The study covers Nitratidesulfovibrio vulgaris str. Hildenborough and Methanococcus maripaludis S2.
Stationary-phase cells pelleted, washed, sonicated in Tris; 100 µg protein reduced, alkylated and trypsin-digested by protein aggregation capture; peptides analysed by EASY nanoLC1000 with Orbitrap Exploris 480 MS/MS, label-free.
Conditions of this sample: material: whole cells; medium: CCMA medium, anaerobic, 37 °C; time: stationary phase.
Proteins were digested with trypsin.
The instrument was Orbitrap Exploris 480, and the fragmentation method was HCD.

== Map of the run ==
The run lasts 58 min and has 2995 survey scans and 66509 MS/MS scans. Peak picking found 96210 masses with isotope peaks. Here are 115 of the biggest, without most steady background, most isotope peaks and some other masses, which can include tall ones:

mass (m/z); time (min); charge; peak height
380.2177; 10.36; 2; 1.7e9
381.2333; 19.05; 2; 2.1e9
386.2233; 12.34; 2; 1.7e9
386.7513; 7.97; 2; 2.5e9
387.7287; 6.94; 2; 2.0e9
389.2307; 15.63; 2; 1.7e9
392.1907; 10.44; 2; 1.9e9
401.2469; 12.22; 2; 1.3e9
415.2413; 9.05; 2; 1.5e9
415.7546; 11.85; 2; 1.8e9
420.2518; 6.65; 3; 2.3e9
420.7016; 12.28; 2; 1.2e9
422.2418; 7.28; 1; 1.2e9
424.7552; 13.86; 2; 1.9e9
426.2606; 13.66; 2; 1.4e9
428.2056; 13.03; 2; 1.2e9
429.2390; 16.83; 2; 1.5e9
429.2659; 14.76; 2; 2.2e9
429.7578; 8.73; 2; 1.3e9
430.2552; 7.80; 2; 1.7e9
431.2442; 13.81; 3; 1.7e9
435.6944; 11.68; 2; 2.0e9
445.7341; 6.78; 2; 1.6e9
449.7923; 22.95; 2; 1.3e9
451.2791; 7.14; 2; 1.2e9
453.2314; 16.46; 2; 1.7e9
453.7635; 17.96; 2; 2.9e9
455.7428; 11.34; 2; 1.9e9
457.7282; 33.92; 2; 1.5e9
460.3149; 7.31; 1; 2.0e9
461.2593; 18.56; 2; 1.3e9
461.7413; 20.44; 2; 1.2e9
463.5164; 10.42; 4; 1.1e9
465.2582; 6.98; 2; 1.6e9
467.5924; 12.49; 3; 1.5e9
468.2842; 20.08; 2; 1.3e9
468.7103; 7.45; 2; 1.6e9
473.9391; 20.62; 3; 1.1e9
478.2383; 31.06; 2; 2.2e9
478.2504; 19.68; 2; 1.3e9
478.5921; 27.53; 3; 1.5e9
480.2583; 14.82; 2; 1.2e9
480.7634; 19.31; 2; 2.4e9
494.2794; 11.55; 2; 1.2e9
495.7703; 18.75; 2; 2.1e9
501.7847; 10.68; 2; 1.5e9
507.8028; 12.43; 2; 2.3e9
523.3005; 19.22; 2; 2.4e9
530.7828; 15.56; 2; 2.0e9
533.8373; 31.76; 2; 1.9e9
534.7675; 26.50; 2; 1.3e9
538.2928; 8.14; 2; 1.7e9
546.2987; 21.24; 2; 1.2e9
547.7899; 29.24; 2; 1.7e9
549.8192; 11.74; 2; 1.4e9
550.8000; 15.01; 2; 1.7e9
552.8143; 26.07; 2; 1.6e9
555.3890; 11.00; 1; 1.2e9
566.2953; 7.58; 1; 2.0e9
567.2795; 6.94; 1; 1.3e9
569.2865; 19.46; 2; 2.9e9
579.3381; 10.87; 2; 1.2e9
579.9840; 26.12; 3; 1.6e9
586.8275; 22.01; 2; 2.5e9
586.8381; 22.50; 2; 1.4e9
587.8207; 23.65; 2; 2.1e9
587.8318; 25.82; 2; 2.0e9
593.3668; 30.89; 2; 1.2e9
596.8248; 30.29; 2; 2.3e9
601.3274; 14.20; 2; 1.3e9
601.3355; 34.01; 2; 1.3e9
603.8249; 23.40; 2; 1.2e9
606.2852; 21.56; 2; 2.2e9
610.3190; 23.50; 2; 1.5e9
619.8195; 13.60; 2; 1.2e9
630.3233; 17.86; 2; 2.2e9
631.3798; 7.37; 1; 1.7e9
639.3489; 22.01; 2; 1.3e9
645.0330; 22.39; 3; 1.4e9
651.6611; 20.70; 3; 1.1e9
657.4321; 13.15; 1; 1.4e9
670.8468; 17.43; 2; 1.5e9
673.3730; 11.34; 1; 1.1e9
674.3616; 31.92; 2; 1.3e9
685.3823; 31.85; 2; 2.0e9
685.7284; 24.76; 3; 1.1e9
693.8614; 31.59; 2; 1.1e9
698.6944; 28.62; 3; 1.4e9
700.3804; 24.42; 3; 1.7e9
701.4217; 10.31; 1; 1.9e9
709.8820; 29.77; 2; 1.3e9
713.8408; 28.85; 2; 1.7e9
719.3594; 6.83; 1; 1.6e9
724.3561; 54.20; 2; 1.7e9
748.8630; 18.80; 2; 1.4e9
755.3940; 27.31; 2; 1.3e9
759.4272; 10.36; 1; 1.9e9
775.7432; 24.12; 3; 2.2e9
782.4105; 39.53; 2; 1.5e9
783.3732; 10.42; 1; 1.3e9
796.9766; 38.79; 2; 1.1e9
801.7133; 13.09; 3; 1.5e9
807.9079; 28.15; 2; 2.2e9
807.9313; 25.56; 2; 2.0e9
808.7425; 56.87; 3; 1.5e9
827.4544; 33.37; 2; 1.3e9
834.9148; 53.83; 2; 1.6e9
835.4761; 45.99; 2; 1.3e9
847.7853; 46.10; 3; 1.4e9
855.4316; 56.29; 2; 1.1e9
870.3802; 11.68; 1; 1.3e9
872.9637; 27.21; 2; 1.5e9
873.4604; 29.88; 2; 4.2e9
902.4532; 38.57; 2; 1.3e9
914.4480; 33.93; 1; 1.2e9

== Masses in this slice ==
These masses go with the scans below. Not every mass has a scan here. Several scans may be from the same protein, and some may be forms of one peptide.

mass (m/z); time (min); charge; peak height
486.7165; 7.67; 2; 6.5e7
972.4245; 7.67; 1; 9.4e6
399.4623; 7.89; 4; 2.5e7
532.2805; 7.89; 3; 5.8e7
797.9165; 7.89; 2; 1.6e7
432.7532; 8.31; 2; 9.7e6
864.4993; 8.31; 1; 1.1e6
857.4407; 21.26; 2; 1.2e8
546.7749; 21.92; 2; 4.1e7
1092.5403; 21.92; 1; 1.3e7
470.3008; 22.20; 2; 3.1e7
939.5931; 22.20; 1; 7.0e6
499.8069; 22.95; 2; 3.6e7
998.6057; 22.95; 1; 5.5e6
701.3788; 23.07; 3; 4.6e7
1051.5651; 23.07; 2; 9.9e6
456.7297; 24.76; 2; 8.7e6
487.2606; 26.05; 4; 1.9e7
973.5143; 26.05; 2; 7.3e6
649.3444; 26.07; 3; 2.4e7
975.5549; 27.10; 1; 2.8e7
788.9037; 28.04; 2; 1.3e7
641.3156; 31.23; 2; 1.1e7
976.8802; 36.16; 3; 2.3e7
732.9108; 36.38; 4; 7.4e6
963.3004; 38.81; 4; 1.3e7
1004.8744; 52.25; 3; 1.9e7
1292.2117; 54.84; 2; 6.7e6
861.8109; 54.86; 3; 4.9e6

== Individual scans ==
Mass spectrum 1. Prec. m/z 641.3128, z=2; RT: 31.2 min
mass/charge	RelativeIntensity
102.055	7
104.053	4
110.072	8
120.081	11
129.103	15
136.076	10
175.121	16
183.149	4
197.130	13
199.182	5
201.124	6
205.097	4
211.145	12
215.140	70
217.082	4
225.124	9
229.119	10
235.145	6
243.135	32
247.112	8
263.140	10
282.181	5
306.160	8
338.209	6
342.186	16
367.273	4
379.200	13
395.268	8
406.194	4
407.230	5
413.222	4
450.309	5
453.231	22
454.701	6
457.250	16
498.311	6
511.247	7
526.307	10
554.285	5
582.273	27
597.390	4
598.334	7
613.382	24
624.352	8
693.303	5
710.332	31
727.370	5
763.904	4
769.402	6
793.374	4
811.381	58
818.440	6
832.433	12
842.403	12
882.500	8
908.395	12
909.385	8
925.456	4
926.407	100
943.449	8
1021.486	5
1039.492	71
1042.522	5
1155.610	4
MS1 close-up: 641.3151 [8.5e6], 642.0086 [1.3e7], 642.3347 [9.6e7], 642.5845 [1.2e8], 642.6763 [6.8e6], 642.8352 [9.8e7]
Peak assignments: y1 +R = 175.121, y2 +M = 306.160, y3 +F = 453.231, y4 +E = 582.273, y5 +Q = 710.332, y6 +T = 811.381, y6 2+ = 406.194, y7 +D = 926.407, y8 +L = 1039.492, b2 +EL = 243.135, y5-NH3 = 693.303, y6-H2O = 793.374, y7-H2O = 908.395, y7-NH3 = 909.385, y7-H2O 2+ = 454.701, y8-H2O = 1021.486, y8-H2O 2+ = 511.247, b2-H2O = 225.124, b3-H2O = 338.209, b5-H2O = 554.285, a1 = 102.055, a2 = 215.140, int(LD-CO) = 201.124, int(DT) = 217.082, int(LD) = 229.119, Imm-M = 104.053, Imm-F = 120.081
Plausible peptides:
1. ELLDTQEFMR	very strong, 99%
Protein: P-type Zn(2+) transporter (DVU_2800, Q727Q5, Nitratidesulfovibrio vulgaris)
Probably mixed in: ARADIAEDTVLKWGHLE, 3+, precursor 642.00. Ions: b6 = 598.334, y6 = 769.402, b8 = 842.403, b9 = 943.449, b10 = 1042.522, b11 = 1155.610

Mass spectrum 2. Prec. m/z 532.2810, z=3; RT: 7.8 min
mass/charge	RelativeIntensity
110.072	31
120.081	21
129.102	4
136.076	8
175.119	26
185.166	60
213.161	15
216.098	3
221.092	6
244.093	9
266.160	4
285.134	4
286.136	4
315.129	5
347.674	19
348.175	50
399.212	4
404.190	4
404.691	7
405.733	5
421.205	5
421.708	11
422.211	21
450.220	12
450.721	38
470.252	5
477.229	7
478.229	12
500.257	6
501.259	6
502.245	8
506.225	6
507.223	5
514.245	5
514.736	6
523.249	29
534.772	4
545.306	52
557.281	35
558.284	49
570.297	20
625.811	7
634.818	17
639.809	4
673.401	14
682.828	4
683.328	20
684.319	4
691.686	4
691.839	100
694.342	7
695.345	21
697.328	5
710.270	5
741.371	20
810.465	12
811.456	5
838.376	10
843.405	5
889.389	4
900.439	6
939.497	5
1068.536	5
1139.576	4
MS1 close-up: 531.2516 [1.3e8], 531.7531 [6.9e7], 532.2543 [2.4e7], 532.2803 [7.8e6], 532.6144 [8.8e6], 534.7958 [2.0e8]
Peak assignments: y1 +R = 175.119, y5 = 545.306, y6 +K = 673.401, y7 +H = 810.465, y7 2+ = 405.733, y8 +E = 939.497, y8 2+ = 470.252, y9 +E = 1068.536, y9 2+ = 534.772, y10 +A = 1139.576, y10 2+ = 570.297, y11 2+ +E = 634.818, y12 2+ +N = 691.839, y13 2+ +V = 741.371, b2 +LV = 213.161, y11-H2O 2+ = 625.811, y12-H2O 2+ = 682.828, y12-NH3 2+ = 683.328, a2 = 185.166, int(NE-CO) = 216.098, int(NE) = 244.093, int(HK) = 266.160, int(NEA) = 315.129, Imm-H = 110.072
Plausible peptides:
1. LVNEAEEHKPTTAR	very strong, 99%
Protein: P-type Zn(2+) transporter (DVU_2800, Q727Q5, Nitratidesulfovibrio vulgaris)
Probably mixed in: YGFHGTSHR, 2+, precursor 531.25. Ions: b2 = 221.092, y3 = 399.212, y4 = 500.257, y5 = 557.281, y6 = 694.342

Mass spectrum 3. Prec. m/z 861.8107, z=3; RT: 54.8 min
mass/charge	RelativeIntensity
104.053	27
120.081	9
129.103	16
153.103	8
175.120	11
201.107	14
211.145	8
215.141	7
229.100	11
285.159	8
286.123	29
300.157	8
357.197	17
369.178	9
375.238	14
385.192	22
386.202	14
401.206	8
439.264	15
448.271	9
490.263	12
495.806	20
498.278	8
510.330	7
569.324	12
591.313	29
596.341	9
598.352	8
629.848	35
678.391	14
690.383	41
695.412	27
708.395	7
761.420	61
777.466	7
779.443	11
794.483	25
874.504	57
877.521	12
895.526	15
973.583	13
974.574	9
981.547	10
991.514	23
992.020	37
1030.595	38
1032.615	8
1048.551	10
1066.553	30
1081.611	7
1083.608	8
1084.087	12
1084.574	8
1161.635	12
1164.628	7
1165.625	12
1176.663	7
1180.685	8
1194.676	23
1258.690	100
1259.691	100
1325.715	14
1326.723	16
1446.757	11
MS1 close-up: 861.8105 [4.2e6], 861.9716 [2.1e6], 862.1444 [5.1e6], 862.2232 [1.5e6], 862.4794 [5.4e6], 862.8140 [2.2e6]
Peak assignments: y1 +R = 175.120, y3 +TV = 375.238, y4 +D = 490.263, y5 +T = 591.313, y6 +V = 690.383, y7 +A = 761.420, y8 +L = 874.504, y9 +V = 973.583, y10 +G = 1030.595, y11 +M = 1161.635, y12 +P = 1258.690, y12 2+ = 629.848, y14 +GM = 1446.757, b3 +QGV = 285.159, b4 +T = 386.202, b6 +PL = 596.341, b7 +V = 695.412, b8 +V = 794.483, b9 +T = 895.526, b12 +LEG = 1194.676, b13 +M = 1325.715, b4-NH3 = 369.178, b7-NH3 = 678.391, b9-H2O = 877.521, b12-H2O = 1176.663, int(MP-CO) = 201.107, int(PL) = 211.145, int(TL) = 215.141, int(MP) = 229.100, int(GMP) = 286.123, int(LEG) = 300.157, int(PMGV) = 385.192, int(TLEG) = 401.206, int(PMGVL) = 498.278, int(PLVVT) = 510.330, Imm-M = 104.053, y12 13C = 1259.691, b13 13C = 1326.723
Plausible peptides:
1. QGVTPLVVTLEGMPMGVLAVTDTVR	very strong, 99%
Protein: P-type Zn(2+) transporter (DVU_2800, Q727Q5, Nitratidesulfovibrio vulgaris)

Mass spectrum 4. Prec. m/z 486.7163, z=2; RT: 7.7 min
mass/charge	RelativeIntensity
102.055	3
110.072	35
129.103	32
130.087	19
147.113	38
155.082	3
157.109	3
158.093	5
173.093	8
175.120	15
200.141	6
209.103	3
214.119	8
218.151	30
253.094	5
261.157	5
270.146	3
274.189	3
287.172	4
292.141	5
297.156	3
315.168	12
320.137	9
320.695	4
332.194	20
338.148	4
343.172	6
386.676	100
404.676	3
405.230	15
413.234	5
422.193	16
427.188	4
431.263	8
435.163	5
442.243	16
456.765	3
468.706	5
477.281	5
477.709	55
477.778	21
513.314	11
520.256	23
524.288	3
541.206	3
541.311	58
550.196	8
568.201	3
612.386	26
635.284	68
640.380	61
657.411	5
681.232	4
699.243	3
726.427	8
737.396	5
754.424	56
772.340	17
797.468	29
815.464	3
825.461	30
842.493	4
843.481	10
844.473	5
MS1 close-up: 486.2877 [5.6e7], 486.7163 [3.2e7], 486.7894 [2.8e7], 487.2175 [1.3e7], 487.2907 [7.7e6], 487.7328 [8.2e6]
Peak assignments: y1 +R = 175.120, y2 +V = 274.189, y3 +M = 405.230, y4 +D = 520.256, y5 +D = 635.284, y6 +H = 772.340, y6 2+ = 386.676, y7 2+ +A = 422.193, b3 +EAH = 338.148, b5 +DD = 568.201, b6 +M = 699.243, y1-H2O = 157.109, y1-NH3 = 158.093, b3-H2O = 320.137, b4-H2O = 435.163, b5-H2O = 550.196, b6-H2O = 681.232, a1 = 102.055, a2 = 173.093, precursor-H2O 2+ = 477.709, int(AH) = 209.103, int(HD) = 253.094, Imm-H = 110.072
Plausible peptides:
1. EAHDDMVR	very strong, 99%
Protein: P-type Zn(2+) transporter (DVU_2800, Q727Q5, Nitratidesulfovibrio vulgaris)
Probably mixed in: RGEVVVNAK, 2+, precursor 486.29. Ions: y1 = 147.113, y2 = 218.151, y3 = 332.194, b3 = 343.172, y4 = 431.263, b4 = 442.243, b5 = 541.311, b6 = 640.380, b7 = 754.424, y8 = 815.464, b8 = 825.461

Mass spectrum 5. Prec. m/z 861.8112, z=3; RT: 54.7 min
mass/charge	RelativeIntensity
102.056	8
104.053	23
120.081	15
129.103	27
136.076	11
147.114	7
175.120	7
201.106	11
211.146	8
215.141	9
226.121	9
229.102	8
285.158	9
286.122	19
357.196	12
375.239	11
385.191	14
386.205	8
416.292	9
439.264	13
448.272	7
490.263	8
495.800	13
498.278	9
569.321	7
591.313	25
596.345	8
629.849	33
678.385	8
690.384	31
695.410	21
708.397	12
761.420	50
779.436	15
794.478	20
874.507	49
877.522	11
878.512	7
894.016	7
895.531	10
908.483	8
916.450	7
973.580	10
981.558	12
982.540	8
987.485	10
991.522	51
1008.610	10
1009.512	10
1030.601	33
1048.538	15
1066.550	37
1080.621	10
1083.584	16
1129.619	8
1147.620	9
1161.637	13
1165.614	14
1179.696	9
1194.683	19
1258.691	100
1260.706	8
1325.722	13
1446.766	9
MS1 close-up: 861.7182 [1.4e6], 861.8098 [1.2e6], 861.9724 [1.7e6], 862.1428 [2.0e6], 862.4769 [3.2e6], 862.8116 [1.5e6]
The same precursor as scan 3 and at about the same time. The peaks in common include scan 3's y7, y8, y9, y10, y11, y12, y12 2+ and y14.
Peak assignments: y1 +R = 175.120, y3 +TV = 375.239, y4 +D = 490.263, y5 +T = 591.313, y6 +V = 690.384, y7 +A = 761.420, y8 +L = 874.507, y9 +V = 973.580, y10 +G = 1030.601, y11 +M = 1161.637, y12 +P = 1258.691, y12 2+ = 629.849, y14 +GM = 1446.766, b3 +QGV = 285.158, b4 +T = 386.205, b6 +PL = 596.345, b7 +V = 695.410, b8 +V = 794.478, b9 +T = 895.531, b10 +L = 1008.610, b12 +EG = 1194.683, b13 +M = 1325.722, b7-NH3 = 678.385, b9-H2O = 877.522, b9-NH3 = 878.512, int(MP-CO) = 201.106, int(TL) = 215.141, int(MP) = 229.102, int(GMP) = 286.122, int(PMGV) = 385.191, int(PMGVL) = 498.278, Imm-E = 102.056, Imm-M = 104.053
Plausible peptides:
1. QGVTPLVVTLEGMPMGVLAVTDTVR	very strong, 99%
Protein: P-type Zn(2+) transporter (DVU_2800, Q727Q5, Nitratidesulfovibrio vulgaris)
Probably mixed in: IPLLGQEMVVVKLDTDDDLAIVGTEAYEGVIK, 4+, precursor 861.72. Ions: y1 = 147.114, b2 = 211.146, y4 = 416.292, y6 = 708.397, y7 = 779.436, y8 = 908.483, y10 = 1066.550, b10 = 1080.621, y11 = 1165.614, b11 = 1179.696

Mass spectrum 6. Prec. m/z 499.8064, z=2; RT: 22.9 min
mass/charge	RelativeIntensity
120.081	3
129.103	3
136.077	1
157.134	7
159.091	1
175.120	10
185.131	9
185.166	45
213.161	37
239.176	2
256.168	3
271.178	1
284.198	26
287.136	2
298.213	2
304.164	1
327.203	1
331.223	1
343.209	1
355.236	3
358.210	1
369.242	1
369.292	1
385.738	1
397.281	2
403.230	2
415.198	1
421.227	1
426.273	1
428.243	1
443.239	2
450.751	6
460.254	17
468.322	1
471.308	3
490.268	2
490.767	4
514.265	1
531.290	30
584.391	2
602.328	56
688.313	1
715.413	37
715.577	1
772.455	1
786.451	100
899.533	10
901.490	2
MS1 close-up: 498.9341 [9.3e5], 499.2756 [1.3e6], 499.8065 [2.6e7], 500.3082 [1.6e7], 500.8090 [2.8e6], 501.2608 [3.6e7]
Peak assignments: y1 +R = 175.120, y2 +E = 304.164, y3 +V = 403.230, y4 +G = 460.254, y5 +A = 531.290, y6 +A = 602.328, y7 +L = 715.413, y7 2+ = 358.210, y8 +A = 786.451, y9 +L = 899.533, b2 +VL = 213.161, b3 +A = 284.198, b4 +L = 397.281, b5 +A = 468.322, y2-NH3 = 287.136, y5-NH3 = 514.265, a2 = 185.166, int(LA-CO) = 157.134, int(LA) = 185.131, int(ALA) = 256.168, int(LAL) = 298.213, int(ALAA) = 327.203
Plausible peptides:
1. VLALAAGVER	very strong, 99%
Protein: P-type Zn(2+) transporter (DVU_2800, Q727Q5, Nitratidesulfovibrio vulgaris)

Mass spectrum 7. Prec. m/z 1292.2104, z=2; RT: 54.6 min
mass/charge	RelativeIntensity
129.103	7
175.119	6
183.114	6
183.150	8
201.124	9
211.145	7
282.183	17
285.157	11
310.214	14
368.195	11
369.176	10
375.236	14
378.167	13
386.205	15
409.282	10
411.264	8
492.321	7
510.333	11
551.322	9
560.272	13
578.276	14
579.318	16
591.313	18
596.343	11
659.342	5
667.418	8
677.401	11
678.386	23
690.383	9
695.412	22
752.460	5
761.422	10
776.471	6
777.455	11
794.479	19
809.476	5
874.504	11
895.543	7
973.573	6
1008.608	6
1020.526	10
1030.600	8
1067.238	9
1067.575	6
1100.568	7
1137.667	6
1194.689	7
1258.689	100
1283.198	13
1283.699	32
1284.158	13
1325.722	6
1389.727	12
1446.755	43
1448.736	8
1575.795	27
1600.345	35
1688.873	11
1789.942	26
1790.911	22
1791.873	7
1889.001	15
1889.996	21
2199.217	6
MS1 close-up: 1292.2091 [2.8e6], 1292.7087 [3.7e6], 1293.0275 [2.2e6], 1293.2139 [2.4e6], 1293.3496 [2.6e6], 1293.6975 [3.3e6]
Same neutral mass as scan 3, at another charge and at about the same time. The peaks in common include that scan's y5, y6, y7, y8, y9, y10, y12 and y14.
Peak assignments: y1 +R = 175.119, y3 +TV = 375.236, y5 +TD = 591.313, y6 +V = 690.383, y7 +A = 761.422, y8 +L = 874.504, y9 +V = 973.573, y10 +G = 1030.600, y12 +PM = 1258.689, y13 +M = 1389.727, y14 +G = 1446.755, y15 +E = 1575.795, y16 +L = 1688.873, y17 +T = 1789.942, y18 +V = 1889.001, b3 +QGV = 285.157, b4 +T = 386.205, b6 +PL = 596.343, b7 +V = 695.412, b8 +V = 794.479, b10 +TL = 1008.608, b11 +E = 1137.667, b12 +G = 1194.689, b13 +M = 1325.722, b4-H2O = 368.195, b4-NH3 = 369.176, b6-NH3 = 579.318, b7-H2O = 677.401, b7-NH3 = 678.386, b8-H2O = 776.471, b8-NH3 = 777.455, a7 = 667.418, precursor-H2O 2+ = 1283.198, precursor-NH3 2+ = 1283.699, int(VT-H2O) = 183.114, int(PL-CO) = 183.150, int(VT) = 201.124, int(PL) = 211.145, int(PLV) = 310.214, int(PLVV) = 409.282, int(VTPL) = 411.264, int(PLVVT) = 510.333, y18 13C = 1889.996
Plausible peptides:
1. QGVTPLVVTLEGMPMGVLAVTDTVR	very strong, 99%
Protein: P-type Zn(2+) transporter (DVU_2800, Q727Q5, Nitratidesulfovibrio vulgaris)

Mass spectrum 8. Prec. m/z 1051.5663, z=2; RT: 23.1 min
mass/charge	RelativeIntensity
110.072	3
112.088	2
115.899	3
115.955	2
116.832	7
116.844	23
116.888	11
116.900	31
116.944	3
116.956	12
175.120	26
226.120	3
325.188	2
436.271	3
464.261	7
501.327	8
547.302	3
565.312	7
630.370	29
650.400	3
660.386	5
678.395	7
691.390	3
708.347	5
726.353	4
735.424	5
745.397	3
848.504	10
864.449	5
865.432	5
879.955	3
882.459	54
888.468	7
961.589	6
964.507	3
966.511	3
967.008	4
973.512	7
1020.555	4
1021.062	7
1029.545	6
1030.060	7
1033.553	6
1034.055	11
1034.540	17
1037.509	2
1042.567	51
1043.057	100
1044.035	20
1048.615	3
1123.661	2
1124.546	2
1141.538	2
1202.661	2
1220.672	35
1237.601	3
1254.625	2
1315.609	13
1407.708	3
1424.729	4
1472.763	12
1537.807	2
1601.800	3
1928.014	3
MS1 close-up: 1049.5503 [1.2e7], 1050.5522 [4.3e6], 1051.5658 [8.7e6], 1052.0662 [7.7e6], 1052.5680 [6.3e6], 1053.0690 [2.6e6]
Peak assignments: y1 +R = 175.120, y4 +AVR = 501.327, y5 +E = 630.370, y6 +D = 745.397, y7 +H = 882.459, y10 +SGD = 1141.538, y11 +L = 1254.625, y13 +GI = 1424.729, y14 +L = 1537.807, y16 2+ +HT = 888.468, y18 2+ +GV = 966.511, b5 = 464.261, b6 +T = 565.312, b7 +L = 678.395, b8 +G = 735.424, b9 +I = 848.504, b10 +L = 961.589, b11 +S = 1048.615, b13 +GD = 1220.672, b15 +HD = 1472.763, b16 +E = 1601.800, b19 +AVR = 1928.014, b19 2+ = 964.507, y7-H2O = 864.449, y7-NH3 = 865.432, y11-NH3 = 1237.601, y13-NH3 = 1407.708, y16-NH3 2+ = 879.955, b6-H2O = 547.302, b7-H2O = 660.386, b13-H2O = 1202.661, a5 = 436.271, a7 = 650.400, precursor-H2O 2+ = 1042.567, precursor-NH3 2+ = 1043.057, Imm-H = 110.072, Imm-R-NH3 = 112.088, y18 2+ 13C = 967.008
Plausible peptides:
1. GLGVHTLGILSGDHDEAVRR	very strong, 99%
Protein: P-type Zn(2+) transporter (DVU_2800, Q727Q5, Nitratidesulfovibrio vulgaris)

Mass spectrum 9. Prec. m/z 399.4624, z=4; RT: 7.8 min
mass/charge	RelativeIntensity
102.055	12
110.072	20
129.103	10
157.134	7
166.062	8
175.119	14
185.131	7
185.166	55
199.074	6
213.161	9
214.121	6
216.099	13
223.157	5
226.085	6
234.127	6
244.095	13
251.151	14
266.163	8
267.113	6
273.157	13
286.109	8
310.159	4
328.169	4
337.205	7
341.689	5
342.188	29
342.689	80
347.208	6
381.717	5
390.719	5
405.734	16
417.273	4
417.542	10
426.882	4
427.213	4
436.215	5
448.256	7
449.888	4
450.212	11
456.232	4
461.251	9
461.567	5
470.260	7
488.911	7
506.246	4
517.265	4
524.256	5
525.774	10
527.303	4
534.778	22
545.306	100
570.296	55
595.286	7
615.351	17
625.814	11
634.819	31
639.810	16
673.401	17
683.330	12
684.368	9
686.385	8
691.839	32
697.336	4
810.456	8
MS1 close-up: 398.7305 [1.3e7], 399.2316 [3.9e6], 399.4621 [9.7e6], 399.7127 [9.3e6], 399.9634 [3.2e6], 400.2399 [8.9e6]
The same neutral mass as scan 2, at another charge and at about the same time. Recurring here: scan 2's y6, y7, y7 2+, y8 2+, y9 2+, y10 2+, y11 2+ and y12 2+.
Peak assignments: y1 +R = 175.119, y3 +TA = 347.208, y4 +T = 448.256, y5 +P = 545.306, y5 2+ = 273.157, y6 +K = 673.401, y6 2+ = 337.205, y7 +H = 810.456, y7 2+ = 405.734, y8 2+ +E = 470.260, y9 2+ +E = 534.778, y10 2+ +A = 570.296, y11 2+ +E = 634.819, y12 2+ +N = 691.839, y12 3+ = 461.567, b2 +LV = 213.161, b9 2+ = 525.774, y5-H2O = 527.303, y8-H2O 2+ = 461.251, y11-H2O 2+ = 625.814, y12-NH3 2+ = 683.330, a2 = 185.166, int(VN) = 214.121, int(NE-CO) = 216.099, int(NE-H2O) = 226.085, int(NE) = 244.095, int(HK) = 266.163, Imm-E = 102.055, Imm-H = 110.072
Plausible peptides:
1. LVNEAEEHKPTTAR	very strong, 99%
Protein: P-type Zn(2+) transporter (DVU_2800, Q727Q5, Nitratidesulfovibrio vulgaris)

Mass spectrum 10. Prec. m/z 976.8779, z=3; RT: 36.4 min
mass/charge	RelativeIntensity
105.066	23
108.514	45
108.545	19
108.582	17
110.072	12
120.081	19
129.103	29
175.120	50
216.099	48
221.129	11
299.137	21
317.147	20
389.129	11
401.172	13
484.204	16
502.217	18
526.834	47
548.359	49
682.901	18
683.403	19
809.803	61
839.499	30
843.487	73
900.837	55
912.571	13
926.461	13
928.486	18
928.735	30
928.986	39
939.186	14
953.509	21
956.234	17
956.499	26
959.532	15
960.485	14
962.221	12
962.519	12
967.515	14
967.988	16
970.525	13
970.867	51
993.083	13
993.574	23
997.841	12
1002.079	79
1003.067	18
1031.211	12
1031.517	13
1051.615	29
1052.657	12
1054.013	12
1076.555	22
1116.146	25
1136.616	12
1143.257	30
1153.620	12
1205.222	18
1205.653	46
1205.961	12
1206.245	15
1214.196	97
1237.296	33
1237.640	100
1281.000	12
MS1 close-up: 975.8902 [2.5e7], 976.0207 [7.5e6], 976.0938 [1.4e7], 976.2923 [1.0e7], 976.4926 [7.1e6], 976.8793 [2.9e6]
Peak assignments: y1 +R = 175.120, y9 = 1052.657, y9 2+ = 526.834, y15 2+ = 839.499, y18 2+ +PLD = 1002.079, y19 2+ +V = 1051.615, y20 2+ +E = 1116.146, y22 2+ +PV = 1214.196, y25 3+ +GDT = 900.837, b4 = 401.172, b5 +T = 502.217, b9 = 926.461, y18-H2O 2+ = 993.083, y18-NH3 2+ = 993.574, b5-H2O = 484.204, precursor-H2O 3+ = 970.867
Plausible peptides:
1. LDGDTPVEVPLDTVRPGDLLLVRPGER	strong, 90%
Protein: P-type Zn(2+) transporter (DVU_2800, Q727Q5, Nitratidesulfovibrio vulgaris)

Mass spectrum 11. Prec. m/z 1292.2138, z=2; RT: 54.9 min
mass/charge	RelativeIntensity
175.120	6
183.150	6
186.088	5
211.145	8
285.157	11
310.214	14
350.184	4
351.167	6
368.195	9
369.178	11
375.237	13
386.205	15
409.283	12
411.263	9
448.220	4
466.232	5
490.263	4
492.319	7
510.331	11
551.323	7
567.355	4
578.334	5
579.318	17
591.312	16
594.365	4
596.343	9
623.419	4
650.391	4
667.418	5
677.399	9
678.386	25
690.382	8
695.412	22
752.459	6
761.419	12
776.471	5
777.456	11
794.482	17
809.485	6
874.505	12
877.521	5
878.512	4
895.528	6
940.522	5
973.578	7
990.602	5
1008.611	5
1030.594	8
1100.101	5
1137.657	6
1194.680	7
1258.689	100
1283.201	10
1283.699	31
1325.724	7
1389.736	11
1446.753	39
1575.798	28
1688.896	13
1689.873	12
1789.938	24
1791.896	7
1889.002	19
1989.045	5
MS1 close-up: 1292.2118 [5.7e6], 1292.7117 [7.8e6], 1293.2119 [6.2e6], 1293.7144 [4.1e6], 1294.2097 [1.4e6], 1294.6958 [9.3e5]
Same neutral mass as scan 5, at another charge and at about the same time. Recurring here: scan 5's y5, y6, y7, y8, y9, y10, y12 and y14.
Peak assignments: y1 +R = 175.120, y3 +TV = 375.237, y4 +D = 490.263, y5 +T = 591.312, y6 +V = 690.382, y7 +A = 761.419, y8 +L = 874.505, y9 +V = 973.578, y10 +G = 1030.594, y12 +PM = 1258.689, y13 +M = 1389.736, y14 +G = 1446.753, y15 +E = 1575.798, y17 +TL = 1789.938, y18 +V = 1889.002, b2 +QG = 186.088, b3 +V = 285.157, b4 +T = 386.205, b6 +PL = 596.343, b7 +V = 695.412, b8 +V = 794.482, b9 +T = 895.528, b10 +L = 1008.611, b11 +E = 1137.657, b12 +G = 1194.680, b13 +M = 1325.724, b4-H2O = 368.195, b4-NH3 = 369.178, b5-NH3 = 466.232, b6-H2O = 578.334, b6-NH3 = 579.318, b7-H2O = 677.399, b7-NH3 = 678.386, b8-H2O = 776.471, b8-NH3 = 777.456, b9-H2O = 877.521, b10-H2O = 990.602, a7 = 667.418, precursor-H2O 2+ = 1283.201, precursor-NH3 2+ = 1283.699, int(PL-CO) = 183.150, int(PL) = 211.145, int(PLV) = 310.214, int(PLVV) = 409.283, int(VTPL) = 411.263, int(PLVVT) = 510.331, int(PLVVTL) = 623.419
Plausible peptides:
1. QGVTPLVVTLEGMPMGVLAVTDTVR	very strong, 99%
Protein: P-type Zn(2+) transporter (DVU_2800, Q727Q5, Nitratidesulfovibrio vulgaris)

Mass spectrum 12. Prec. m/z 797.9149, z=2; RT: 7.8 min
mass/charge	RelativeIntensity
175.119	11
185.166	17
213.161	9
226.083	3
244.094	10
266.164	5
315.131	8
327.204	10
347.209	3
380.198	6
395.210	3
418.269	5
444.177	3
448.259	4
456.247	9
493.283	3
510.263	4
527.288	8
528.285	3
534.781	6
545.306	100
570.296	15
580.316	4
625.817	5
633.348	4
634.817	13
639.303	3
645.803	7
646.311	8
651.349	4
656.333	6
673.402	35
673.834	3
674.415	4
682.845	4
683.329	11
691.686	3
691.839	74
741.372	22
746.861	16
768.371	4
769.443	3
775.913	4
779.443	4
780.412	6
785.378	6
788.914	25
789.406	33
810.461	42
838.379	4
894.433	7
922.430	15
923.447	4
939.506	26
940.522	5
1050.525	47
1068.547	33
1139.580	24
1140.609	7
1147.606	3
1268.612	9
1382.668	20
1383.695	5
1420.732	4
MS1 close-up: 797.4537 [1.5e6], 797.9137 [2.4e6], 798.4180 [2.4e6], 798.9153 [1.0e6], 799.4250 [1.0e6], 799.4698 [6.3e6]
Same neutral mass as scan 9, in a different charge state and at about the same time. Shared peaks include that scan's y4, y5, y6, y7, y9 2+, y10 2+, y11 2+ and y12 2+.
Peak assignments: y1 +R = 175.119, y3 +TA = 347.209, y4 +T = 448.259, y5 +P = 545.306, y6 +K = 673.402, y7 +H = 810.461, y8 +E = 939.506, y9 +E = 1068.547, y9 2+ = 534.781, y10 +A = 1139.580, y10 2+ = 570.296, y11 +E = 1268.612, y11 2+ = 634.817, y12 +N = 1382.668, y12 2+ = 691.839, y13 2+ +V = 741.372, b2 +LV = 213.161, b3 +N = 327.204, b4 +E = 456.247, b5 +A = 527.288, b6 +E = 656.333, b7 +E = 785.378, b8 +H = 922.430, b9 +K = 1050.525, y5-NH3 = 528.285, y11-H2O 2+ = 625.817, y12-NH3 2+ = 683.329, b5-NH3 = 510.263, b6-NH3 = 639.303, a2 = 185.166, a8 = 894.433, precursor-H2O 2+ = 788.914, precursor-NH3 2+ = 789.406, int(NE-H2O) = 226.083, int(NE) = 244.094, int(HK) = 266.164, int(NEA) = 315.131, int(NEAE) = 444.177
Plausible peptides:
1. LVNEAEEHKPTTAR	very strong, 99%
Protein: P-type Zn(2+) transporter (DVU_2800, Q727Q5, Nitratidesulfovibrio vulgaris)

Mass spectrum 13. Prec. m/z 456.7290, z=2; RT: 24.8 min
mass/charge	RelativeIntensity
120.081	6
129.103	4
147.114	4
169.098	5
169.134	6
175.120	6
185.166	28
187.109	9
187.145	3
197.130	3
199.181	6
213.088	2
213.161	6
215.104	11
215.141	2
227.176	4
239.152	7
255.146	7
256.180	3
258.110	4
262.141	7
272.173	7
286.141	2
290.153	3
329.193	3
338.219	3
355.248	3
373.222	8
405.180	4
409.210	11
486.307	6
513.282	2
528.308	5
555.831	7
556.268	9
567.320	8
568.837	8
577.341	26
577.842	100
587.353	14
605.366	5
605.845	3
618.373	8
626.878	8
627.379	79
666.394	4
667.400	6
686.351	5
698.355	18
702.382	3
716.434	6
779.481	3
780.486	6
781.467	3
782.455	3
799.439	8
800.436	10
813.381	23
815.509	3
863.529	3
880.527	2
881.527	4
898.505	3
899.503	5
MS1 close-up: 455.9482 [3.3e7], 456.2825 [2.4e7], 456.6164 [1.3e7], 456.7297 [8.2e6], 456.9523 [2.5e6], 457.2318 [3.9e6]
Peak assignments: y1 +K = 147.114, y2 +D = 262.141, y3 +F = 409.210, y6 +AAF = 698.355, y7 +D = 813.381, b2 +VD = 215.104, b3 +A = 286.141, y1-H2O = 129.103, a2 = 187.109, Imm-F = 120.081
Plausible peptides:
1. VDAAFFDK	very strong, 99%
Protein: P-type Zn(2+) transporter (DVU_2800, Q727Q5, Nitratidesulfovibrio vulgaris)
Probably mixed in: IVVRVPDTLTPR, 3+, precursor 455.95. Ions: y1 = 175.120, b2 = 213.161, y2 = 272.173, y3 = 373.222, y4 = 486.307, y5 = 587.353, y6 = 702.382, b7 = 779.481, y7 = 799.439, b8 = 880.527, y8 = 898.505

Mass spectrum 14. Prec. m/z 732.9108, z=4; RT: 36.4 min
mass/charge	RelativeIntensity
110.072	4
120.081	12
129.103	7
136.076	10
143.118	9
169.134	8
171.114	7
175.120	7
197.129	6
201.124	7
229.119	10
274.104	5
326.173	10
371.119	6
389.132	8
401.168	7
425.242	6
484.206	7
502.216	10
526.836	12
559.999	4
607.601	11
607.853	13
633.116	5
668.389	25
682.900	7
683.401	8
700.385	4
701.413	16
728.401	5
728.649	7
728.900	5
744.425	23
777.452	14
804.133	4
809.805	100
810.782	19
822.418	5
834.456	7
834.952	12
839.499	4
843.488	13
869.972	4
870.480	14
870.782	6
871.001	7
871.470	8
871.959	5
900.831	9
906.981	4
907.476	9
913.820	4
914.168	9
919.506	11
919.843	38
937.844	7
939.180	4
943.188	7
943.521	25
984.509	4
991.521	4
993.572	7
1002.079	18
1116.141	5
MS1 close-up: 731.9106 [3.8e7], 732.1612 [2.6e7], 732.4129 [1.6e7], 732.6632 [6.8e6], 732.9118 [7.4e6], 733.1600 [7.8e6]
The same neutral mass as scan 10, at another charge and at about the same time. Shared peaks include that scan's b4, b5, y1, y9 2+, y15 2+, y18 2+, y20 2+ and y25 3+.
Peak assignments: y1 +R = 175.120, y9 2+ = 526.836, y15 2+ = 839.499, y15 3+ = 559.999, y18 2+ +PLD = 1002.079, y18 3+ = 668.389, y19 3+ +V = 701.413, y20 2+ +E = 1116.141, y20 3+ = 744.425, y21 3+ +V = 777.452, y22 3+ +P = 809.805, y23 3+ +T = 843.488, y25 3+ +GD = 900.831, y26 3+ +D = 939.180, b2 +LD = 229.119, b4 +GD = 401.168, b5 +T = 502.216, y18-NH3 2+ = 993.572, b5-H2O = 484.206, a2 = 201.124, precursor-H2O 4+ = 728.401, precursor-NH3 4+ = 728.649, int(PV-CO) = 169.134, int(PV) = 197.129, int(GDT) = 274.104, int(PVE) = 326.173, int(DGDT) = 389.132, int(PVEV) = 425.242, precursor-NH3 4+ 13C = 728.900
Plausible peptides:
1. LDGDTPVEVPLDTVRPGDLLLVRPGER	strong, 90%
Protein: P-type Zn(2+) transporter (DVU_2800, Q727Q5, Nitratidesulfovibrio vulgaris)

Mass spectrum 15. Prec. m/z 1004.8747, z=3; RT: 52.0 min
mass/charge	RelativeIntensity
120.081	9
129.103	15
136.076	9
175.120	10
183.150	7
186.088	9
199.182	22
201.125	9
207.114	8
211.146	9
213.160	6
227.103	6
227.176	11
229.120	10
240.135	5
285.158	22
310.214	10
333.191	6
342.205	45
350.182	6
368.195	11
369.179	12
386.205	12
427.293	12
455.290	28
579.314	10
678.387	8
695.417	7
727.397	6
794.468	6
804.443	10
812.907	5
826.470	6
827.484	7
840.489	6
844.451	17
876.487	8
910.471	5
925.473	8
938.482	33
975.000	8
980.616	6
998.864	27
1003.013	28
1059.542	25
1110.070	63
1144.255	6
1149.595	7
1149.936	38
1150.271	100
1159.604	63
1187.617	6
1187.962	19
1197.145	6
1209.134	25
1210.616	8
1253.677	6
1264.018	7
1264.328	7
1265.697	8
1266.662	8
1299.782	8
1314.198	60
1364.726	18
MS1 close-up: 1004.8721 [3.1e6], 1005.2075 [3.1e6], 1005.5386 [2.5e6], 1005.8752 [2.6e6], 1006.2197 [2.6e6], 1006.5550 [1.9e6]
Against scan 11, this peptide measures about 429.19 Da heavier. The peaks in common include scan 11's b2, b3, b4, b7, b8 and y1. Moved by the same mass: that scan's y3 to 804.443 (y7 here).
Peak assignments: y1 +R = 175.120, y3 +SA = 333.191, y7 = 804.443, y16 2+ = 844.451, y18 2+ +GM = 938.482, y19 2+ +E = 1003.013, y20 2+ +L = 1059.542, y21 2+ +T = 1110.070, y22 2+ +V = 1159.604, y23 2+ +V = 1209.134, y24 2+ +L = 1265.697, y25 2+ +P = 1314.198, y26 2+ +T = 1364.726, b2 +QG = 186.088, b3 +V = 285.158, b4 +T = 386.205, b7 +PLV = 695.417, b8 +V = 794.468, b4-H2O = 368.195, b4-NH3 = 369.179, b6-NH3 = 579.314, b7-NH3 = 678.387, precursor-H2O 3+ = 998.864, int(PL-CO) = 183.150, int(VT) = 201.125, int(PL) = 211.146, int(LV) = 213.160, int(PLV) = 310.214
Plausible peptides:
1. QGVTPLVVTLEGMPMGVLAVTDTVRDSAR	very strong, 99%
Protein: P-type Zn(2+) transporter (DVU_2800, Q727Q5, Nitratidesulfovibrio vulgaris)

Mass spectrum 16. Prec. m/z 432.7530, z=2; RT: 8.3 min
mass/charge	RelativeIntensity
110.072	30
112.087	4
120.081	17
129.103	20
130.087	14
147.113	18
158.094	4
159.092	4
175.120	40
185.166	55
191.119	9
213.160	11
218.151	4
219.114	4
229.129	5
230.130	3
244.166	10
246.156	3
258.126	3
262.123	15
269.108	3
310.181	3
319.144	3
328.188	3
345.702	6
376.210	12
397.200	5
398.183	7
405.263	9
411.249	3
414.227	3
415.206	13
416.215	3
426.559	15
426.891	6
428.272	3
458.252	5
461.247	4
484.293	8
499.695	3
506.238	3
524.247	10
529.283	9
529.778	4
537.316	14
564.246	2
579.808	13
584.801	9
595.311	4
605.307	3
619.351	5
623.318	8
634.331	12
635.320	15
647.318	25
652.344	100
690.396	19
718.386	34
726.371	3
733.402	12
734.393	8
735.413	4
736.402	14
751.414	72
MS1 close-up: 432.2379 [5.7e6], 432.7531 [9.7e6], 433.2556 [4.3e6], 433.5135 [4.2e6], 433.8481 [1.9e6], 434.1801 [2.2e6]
Peak assignments: y1 +K = 147.113, y2 +A = 218.151, y4 +RY = 537.316, y5 +D = 652.344, y6 +V = 751.414, y6 2+ = 376.210, b2 +LV = 213.160, b3 +D = 328.188, b4 +R = 484.293, b6 +YA = 718.386, y1-H2O = 129.103, y1-NH3 = 130.087, y5-H2O = 634.331, y5-NH3 = 635.320, y6-H2O = 733.402, y6-NH3 = 734.393, a2 = 185.166, a6 = 690.396, int(DRYA) = 506.238, Imm-R-NH3 = 112.087
Plausible peptides:
1. LVDRYAK	very strong, 99%
Protein: P-type Zn(2+) transporter (DVU_2800, Q727Q5, Nitratidesulfovibrio vulgaris)

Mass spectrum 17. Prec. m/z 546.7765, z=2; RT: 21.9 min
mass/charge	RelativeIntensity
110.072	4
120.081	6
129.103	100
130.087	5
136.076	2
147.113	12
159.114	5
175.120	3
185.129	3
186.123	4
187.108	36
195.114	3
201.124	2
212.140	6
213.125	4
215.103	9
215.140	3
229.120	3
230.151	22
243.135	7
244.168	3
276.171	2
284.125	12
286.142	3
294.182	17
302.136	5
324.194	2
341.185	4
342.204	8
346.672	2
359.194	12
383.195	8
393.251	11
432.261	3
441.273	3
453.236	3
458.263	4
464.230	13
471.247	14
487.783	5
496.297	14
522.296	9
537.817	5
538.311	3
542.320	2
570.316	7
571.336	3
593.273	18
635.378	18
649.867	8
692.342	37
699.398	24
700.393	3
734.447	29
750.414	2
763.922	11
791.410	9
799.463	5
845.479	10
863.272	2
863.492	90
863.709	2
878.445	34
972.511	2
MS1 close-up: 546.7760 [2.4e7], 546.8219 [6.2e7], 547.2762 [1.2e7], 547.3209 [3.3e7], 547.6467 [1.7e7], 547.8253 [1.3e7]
Peak assignments: y1 +R = 175.120, y2 +T = 276.171, y4 +GM = 464.230, y5 +E = 593.273, y6 +V = 692.342, y6 2+ = 346.672, y7 +V = 791.410, y8 +S = 878.445, b2 +DV = 215.103, b3 +S = 302.136, b3-H2O = 284.125, b4-H2O = 383.195, a2 = 187.108, int(VEG) = 286.142
Plausible peptides:
1. DVSVVEGMTR	very strong, 99%
Protein: P-type Zn(2+) transporter (DVU_2800, Q727Q5, Nitratidesulfovibrio vulgaris)
Probably mixed in: TKEVLEVFK, 2+, precursor 546.82. Ions: y1 = 147.113, b2 = 230.151, y2 = 294.182, b3 = 359.194, y3 = 393.251, b4 = 458.263, y4 = 522.296, y5 = 635.378, b6 = 700.393, y6 = 734.447, b7 = 799.463, y7 = 863.492

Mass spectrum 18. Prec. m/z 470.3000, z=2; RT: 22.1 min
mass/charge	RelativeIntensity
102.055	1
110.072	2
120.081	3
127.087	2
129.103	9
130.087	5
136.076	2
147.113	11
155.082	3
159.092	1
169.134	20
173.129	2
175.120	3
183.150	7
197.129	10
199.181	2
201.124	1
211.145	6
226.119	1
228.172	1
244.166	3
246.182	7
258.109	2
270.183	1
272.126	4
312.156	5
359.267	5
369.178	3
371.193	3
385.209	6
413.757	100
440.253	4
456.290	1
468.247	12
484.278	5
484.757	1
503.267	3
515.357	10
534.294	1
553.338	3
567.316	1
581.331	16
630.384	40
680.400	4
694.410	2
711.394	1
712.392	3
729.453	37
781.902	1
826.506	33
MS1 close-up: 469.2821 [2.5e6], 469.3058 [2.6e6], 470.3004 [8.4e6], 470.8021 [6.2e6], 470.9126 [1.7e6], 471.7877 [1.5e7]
Peak assignments: y1 +K = 147.113, y2 +V = 246.182, y3 +I = 359.267, y5 +GV = 515.357, y6 +D = 630.384, y7 +V = 729.453, y8 +P = 826.506, y8 2+ = 413.757, b2 +IP = 211.145, b6 = 581.331, b7 +I = 694.410, y1-H2O = 129.103, y1-NH3 = 130.087, y2-H2O = 228.172, a2 = 183.150, a6 = 553.338, int(PV-CO) = 169.134, int(PV) = 197.129, int(GVI) = 270.183, int(VDG) = 272.126, int(PVD) = 312.156, int(PVDG) = 369.178, int(VDGV) = 371.193, int(DGVI) = 385.209, int(PVDGV) = 468.247
Plausible peptides:
1. IPVDGVIVK	very strong, 99%
Protein: P-type Zn(2+) transporter (DVU_2800, Q727Q5, Nitratidesulfovibrio vulgaris)

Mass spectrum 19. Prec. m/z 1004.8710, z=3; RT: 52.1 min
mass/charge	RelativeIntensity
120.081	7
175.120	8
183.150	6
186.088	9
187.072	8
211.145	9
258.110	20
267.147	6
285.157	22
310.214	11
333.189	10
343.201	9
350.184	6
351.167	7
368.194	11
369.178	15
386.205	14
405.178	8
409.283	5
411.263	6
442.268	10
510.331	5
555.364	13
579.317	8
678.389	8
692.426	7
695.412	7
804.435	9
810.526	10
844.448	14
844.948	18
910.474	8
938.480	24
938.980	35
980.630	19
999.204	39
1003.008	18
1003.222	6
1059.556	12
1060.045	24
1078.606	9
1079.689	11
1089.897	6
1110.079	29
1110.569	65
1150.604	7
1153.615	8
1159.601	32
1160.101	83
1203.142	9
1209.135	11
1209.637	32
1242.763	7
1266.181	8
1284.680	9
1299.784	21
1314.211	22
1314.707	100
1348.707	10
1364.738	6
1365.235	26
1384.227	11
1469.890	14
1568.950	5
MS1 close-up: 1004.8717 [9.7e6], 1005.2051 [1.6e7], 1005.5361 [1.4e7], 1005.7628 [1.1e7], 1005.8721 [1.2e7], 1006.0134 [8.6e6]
Same precursor as scan 15 and at about the same time. The peaks in common include scan 15's y7, y16 2+, y18 2+, y19 2+, y22 2+, y23 2+, y25 2+ and y26 2+.
Peak assignments: y1 +R = 175.120, y3 +SA = 333.189, y7 = 804.435, y16 2+ = 844.448, y18 2+ +GM = 938.480, y19 2+ +E = 1003.008, y22 2+ +VTL = 1159.601, y23 2+ +V = 1209.135, y25 2+ +PL = 1314.211, y26 2+ +T = 1364.738, b2 +QG = 186.088, b3 +V = 285.157, b4 +T = 386.205, b7 +PLV = 695.412, b27 2+ = 1384.227, y22-H2O 2+ = 1150.604, b3-H2O = 267.147, b4-H2O = 368.194, b4-NH3 = 369.178, b6-NH3 = 579.317, b7-NH3 = 678.389, precursor-NH3 3+ = 999.204, int(PLV) = 310.214, int(PLVV) = 409.283, int(VTPL) = 411.263, int(PLVVT) = 510.331, y16 2+ 13C = 844.948, y18 2+ 13C = 938.980, y22 2+ 13C = 1160.101
Plausible peptides:
1. QGVTPLVVTLEGMPMGVLAVTDTVRDSAR	very strong, 99%
Protein: P-type Zn(2+) transporter (DVU_2800, Q727Q5, Nitratidesulfovibrio vulgaris)
Probably mixed in: TAVAVVGLGYVGLPLAVALAR, 2+, precursor 1005.62. Ions: b4 = 343.201, b5 = 442.268, y8 = 810.526, y10 = 980.630, y12 = 1242.763, y13 = 1299.784, y15 = 1469.890, y16 = 1568.950

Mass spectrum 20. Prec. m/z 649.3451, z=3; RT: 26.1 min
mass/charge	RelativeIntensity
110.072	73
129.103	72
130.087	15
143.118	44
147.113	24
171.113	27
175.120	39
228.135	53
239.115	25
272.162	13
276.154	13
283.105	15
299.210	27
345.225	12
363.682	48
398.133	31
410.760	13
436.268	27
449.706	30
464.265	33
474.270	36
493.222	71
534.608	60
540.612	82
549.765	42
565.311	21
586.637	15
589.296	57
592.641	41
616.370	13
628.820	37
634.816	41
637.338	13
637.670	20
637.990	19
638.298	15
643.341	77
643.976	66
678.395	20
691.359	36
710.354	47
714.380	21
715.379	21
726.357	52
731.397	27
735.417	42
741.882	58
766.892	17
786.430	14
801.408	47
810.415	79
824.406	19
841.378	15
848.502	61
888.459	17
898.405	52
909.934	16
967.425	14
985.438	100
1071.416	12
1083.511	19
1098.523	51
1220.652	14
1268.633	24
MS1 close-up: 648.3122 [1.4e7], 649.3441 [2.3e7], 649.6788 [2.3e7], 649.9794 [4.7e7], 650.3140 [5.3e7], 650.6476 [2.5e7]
Compared with scan 8, the neutral mass is about 156.10 Da lighter. Shared peaks include scan 8's b5, b6, b7, b8, b9 and y1. Shifted by that mass: scan 8's y4 to 345.225 (y3 here), y5 to 474.270 (y4 here), y6 to 589.296 (y5 here), y7 to 726.357 (y6 here), y10 to 985.438 (y9 here).
Peak assignments: y1 +R = 175.120, y3 +AV = 345.225, y4 +E = 474.270, y5 +D = 589.296, y6 +H = 726.357, y6 2+ = 363.682, y7 +D = 841.378, y8 +G = 898.405, y8 2+ = 449.706, y9 +S = 985.438, y9 2+ = 493.222, y10 +L = 1098.523, y10 2+ = 549.765, y12 +GI = 1268.633, y12 2+ = 634.816, y13 2+ +L = 691.359, y14 2+ +T = 741.882, y15 2+ +H = 810.415, y17 2+ +GV = 888.459, y17 3+ = 592.641, b2 +GL = 171.113, b3 +G = 228.135, b5 +VH = 464.265, b6 +T = 565.311, b7 +L = 678.395, b8 +G = 735.417, b9 +I = 848.502, b16 2+ = 801.408, y9-H2O = 967.425, a2 = 143.118, a5 = 436.268, precursor-H2O 3+ = 643.341, int(HT) = 239.115, int(TLG) = 272.162, Imm-H = 110.072
Plausible peptides:
1. GLGVHTLGILSGDHDEAVR	very strong, 99%
Protein: P-type Zn(2+) transporter (DVU_2800, Q727Q5, Nitratidesulfovibrio vulgaris)

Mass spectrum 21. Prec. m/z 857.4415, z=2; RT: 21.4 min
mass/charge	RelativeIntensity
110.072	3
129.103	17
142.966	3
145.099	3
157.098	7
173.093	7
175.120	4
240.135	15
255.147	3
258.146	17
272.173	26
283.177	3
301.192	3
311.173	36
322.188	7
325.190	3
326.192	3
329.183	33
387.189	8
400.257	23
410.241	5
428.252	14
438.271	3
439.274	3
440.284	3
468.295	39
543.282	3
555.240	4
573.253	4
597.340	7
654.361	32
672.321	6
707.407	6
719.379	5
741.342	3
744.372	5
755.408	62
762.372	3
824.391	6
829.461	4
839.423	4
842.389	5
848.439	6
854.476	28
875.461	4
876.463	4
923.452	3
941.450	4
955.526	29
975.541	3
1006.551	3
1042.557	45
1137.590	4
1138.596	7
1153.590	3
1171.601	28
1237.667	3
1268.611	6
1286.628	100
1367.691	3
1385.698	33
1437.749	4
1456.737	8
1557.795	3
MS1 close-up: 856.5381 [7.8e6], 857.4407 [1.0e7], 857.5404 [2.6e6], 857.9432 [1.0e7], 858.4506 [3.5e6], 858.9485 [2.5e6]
Peak assignments: y1 +R = 175.120, y2 +P = 272.173, y4 +PV = 468.295, y5 +E = 597.340, y6 +G = 654.361, y7 +T = 755.408, y8 +V = 854.476, y9 +T = 955.526, y10 +S = 1042.557, y11 +E = 1171.601, y12 +D = 1286.628, y13 +V = 1385.698, y14 +A = 1456.737, y15 +T = 1557.795, b2 +GV = 157.098, b3 +T = 258.146, b4 +A = 329.183, b5 +V = 428.252, b6 +D = 543.282, b7 +E = 672.321, y2-NH3 = 255.147, y11-H2O = 1153.590, y12-H2O = 1268.611, y13-H2O = 1367.691, b3-H2O = 240.135, b4-H2O = 311.173, b5-H2O = 410.241, b8-H2O = 741.342, b9-H2O = 842.389, a2 = 129.103, a5 = 400.257, precursor-H2O 2+ = 848.439, int(TA-CO) = 145.099, int(TA) = 173.093, int(TAVD) = 387.189
Plausible peptides:
1. GVTAVDESTVTGEPVPR	very strong, 99%
Protein: P-type Zn(2+) transporter (DVU_2800, Q727Q5, Nitratidesulfovibrio vulgaris)

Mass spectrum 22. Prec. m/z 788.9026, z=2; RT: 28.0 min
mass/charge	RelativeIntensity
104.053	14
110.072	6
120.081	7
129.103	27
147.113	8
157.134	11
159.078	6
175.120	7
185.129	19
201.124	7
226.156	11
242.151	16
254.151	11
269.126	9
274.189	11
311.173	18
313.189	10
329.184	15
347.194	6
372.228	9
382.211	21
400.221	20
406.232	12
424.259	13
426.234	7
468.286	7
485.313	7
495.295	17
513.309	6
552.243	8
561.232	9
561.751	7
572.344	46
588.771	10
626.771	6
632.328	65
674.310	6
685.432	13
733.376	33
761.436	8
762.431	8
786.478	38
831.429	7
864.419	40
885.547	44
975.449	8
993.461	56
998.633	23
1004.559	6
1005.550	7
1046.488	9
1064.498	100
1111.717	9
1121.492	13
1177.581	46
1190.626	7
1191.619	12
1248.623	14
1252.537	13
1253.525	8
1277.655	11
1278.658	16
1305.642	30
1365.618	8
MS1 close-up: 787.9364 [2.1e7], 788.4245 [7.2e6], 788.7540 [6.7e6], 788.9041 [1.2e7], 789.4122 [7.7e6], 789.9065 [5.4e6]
Peak assignments: y1 +K = 147.113, y4 +SAT = 406.232, y6 +PE = 632.328, y7 +T = 733.376, y8 +M = 864.419, y9 +E = 993.461, y10 +A = 1064.498, y11 +L = 1177.581, y12 +A = 1248.623, y13 +G = 1305.642, b2 +AS = 159.078, b4 +IG = 329.184, b5 +A = 400.221, b6 +L = 513.309, y1-H2O = 129.103, y9-H2O = 975.449, y10-H2O = 1046.488, b3-H2O = 254.151, b4-H2O = 311.173, b5-H2O = 382.211, b6-H2O = 495.295, a5 = 372.228, a6 = 485.313, int(AL-CO) = 157.134, int(AL) = 185.129, int(SI) = 201.124, int(IGA) = 242.151, int(GALA) = 313.189, Imm-M = 104.053
Plausible peptides:
1. ASIGALAEMTPESATK	very strong, 99%
Protein: P-type Zn(2+) transporter (DVU_2800, Q727Q5, Nitratidesulfovibrio vulgaris)

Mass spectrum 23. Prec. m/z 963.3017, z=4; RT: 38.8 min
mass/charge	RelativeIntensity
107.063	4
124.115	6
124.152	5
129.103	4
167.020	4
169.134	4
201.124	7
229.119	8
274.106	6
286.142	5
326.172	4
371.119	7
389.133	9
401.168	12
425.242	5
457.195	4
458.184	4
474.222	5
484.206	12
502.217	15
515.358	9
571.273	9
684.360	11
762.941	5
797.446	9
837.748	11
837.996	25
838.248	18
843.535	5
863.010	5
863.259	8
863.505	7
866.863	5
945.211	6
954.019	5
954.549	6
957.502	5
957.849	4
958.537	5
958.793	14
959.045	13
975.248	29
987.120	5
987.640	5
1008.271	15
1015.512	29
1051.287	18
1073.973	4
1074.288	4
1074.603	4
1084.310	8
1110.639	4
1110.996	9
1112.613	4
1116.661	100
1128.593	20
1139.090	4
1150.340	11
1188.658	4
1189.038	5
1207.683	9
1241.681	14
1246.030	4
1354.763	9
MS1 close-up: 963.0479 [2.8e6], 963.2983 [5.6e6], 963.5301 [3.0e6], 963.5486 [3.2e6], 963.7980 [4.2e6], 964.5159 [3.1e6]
Peak assignments: y5 = 515.358, y18 2+ = 987.120, y24 3+ = 866.863, y27 3+ +PLD = 975.248, y28 3+ +V = 1008.271, y29 3+ +E = 1051.287, y30 3+ +V = 1084.310, y31 3+ +P = 1116.661, y32 3+ +T = 1150.340, y34 3+ +GD = 1207.683, y35 3+ +D = 1246.030, b2 +LD = 229.119, b3 +G = 286.142, b4 +D = 401.168, b5 +T = 502.217, y1-H2O = 129.103, b5-H2O = 484.206, a2 = 201.124, a5 = 474.222, precursor-H2O 4+ = 958.537, precursor-NH3 4+ = 958.793, int(GDT) = 274.106, int(PVE) = 326.172, int(DGDT) = 389.133, int(PVEV) = 425.242, precursor-NH3 4+ 13C = 959.045
Plausible peptides:
1. LDGDTPVEVPLDTVRPGDLLLVRPGERIPVDGVIVK isolated at M+1	strong, 90%
Protein: P-type Zn(2+) transporter (DVU_2800, Q727Q5, Nitratidesulfovibrio vulgaris)

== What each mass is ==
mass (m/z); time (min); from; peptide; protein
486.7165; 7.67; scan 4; EAHDDMVR; P-type Zn(2+) transporter (Q727Q5)
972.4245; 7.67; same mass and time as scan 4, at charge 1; EAHDDMVR; P-type Zn(2+) transporter (Q727Q5)
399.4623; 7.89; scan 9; LVNEAEEHKPTTAR; P-type Zn(2+) transporter (Q727Q5)
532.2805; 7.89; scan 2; LVNEAEEHKPTTAR; P-type Zn(2+) transporter (Q727Q5)
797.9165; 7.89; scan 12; LVNEAEEHKPTTAR; P-type Zn(2+) transporter (Q727Q5)
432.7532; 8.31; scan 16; LVDRYAK; P-type Zn(2+) transporter (Q727Q5)
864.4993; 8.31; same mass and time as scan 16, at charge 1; LVDRYAK; P-type Zn(2+) transporter (Q727Q5)
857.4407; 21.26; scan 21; GVTAVDESTVTGEPVPR; P-type Zn(2+) transporter (Q727Q5)
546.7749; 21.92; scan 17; DVSVVEGMTR; P-type Zn(2+) transporter (Q727Q5)
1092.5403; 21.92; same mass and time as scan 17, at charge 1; DVSVVEGMTR; P-type Zn(2+) transporter (Q727Q5)
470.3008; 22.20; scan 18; IPVDGVIVK; P-type Zn(2+) transporter (Q727Q5)
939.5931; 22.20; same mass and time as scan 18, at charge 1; IPVDGVIVK; P-type Zn(2+) transporter (Q727Q5)
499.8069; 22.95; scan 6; VLALAAGVER; P-type Zn(2+) transporter (Q727Q5)
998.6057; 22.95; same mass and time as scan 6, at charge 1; VLALAAGVER; P-type Zn(2+) transporter (Q727Q5)
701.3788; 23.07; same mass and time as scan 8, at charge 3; GLGVHTLGILSGDHDEAVRR; P-type Zn(2+) transporter (Q727Q5)
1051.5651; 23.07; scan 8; GLGVHTLGILSGDHDEAVRR; P-type Zn(2+) transporter (Q727Q5)
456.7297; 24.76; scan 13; VDAAFFDK; P-type Zn(2+) transporter (Q727Q5)
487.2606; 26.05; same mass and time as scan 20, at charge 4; GLGVHTLGILSGDHDEAVR; P-type Zn(2+) transporter (Q727Q5)
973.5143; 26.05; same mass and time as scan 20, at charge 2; GLGVHTLGILSGDHDEAVR; P-type Zn(2+) transporter (Q727Q5)
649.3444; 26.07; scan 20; GLGVHTLGILSGDHDEAVR; P-type Zn(2+) transporter (Q727Q5)
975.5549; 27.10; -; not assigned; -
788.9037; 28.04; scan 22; ASIGALAEMTPESATK; P-type Zn(2+) transporter (Q727Q5)
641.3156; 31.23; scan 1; ELLDTQEFMR; P-type Zn(2+) transporter (Q727Q5)
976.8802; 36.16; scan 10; LDGDTPVEVPLDTVRPGDLLLVRPGER; P-type Zn(2+) transporter (Q727Q5)
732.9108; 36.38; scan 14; LDGDTPVEVPLDTVRPGDLLLVRPGER; P-type Zn(2+) transporter (Q727Q5)
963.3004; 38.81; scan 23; LDGDTPVEVPLDTVRPGDLLLVRPGERIPVDGVIVK isolated at M+1; P-type Zn(2+) transporter (Q727Q5)
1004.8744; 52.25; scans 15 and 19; QGVTPLVVTLEGMPMGVLAVTDTVRDSAR; P-type Zn(2+) transporter (Q727Q5)
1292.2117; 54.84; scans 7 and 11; QGVTPLVVTLEGMPMGVLAVTDTVR; P-type Zn(2+) transporter (Q727Q5)
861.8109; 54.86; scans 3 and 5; QGVTPLVVTLEGMPMGVLAVTDTVR; P-type Zn(2+) transporter (Q727Q5)

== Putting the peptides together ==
- Scans 1, 2, 3, 4, 5, 6, 7, 8, 9, 10, 11, 12, 13, 14, 15, 16, 17, 18, 19, 20, 21, 22 and 23: 16 peptides of P-type Zn(2+) transporter (DVU_2800, Q727Q5, Nitratidesulfovibrio vulgaris). These scans cover residues 13-22, 120-188, 226-246, 315-322, 335-344, 347-356, 420-456 and 464-483 of its 633 residues.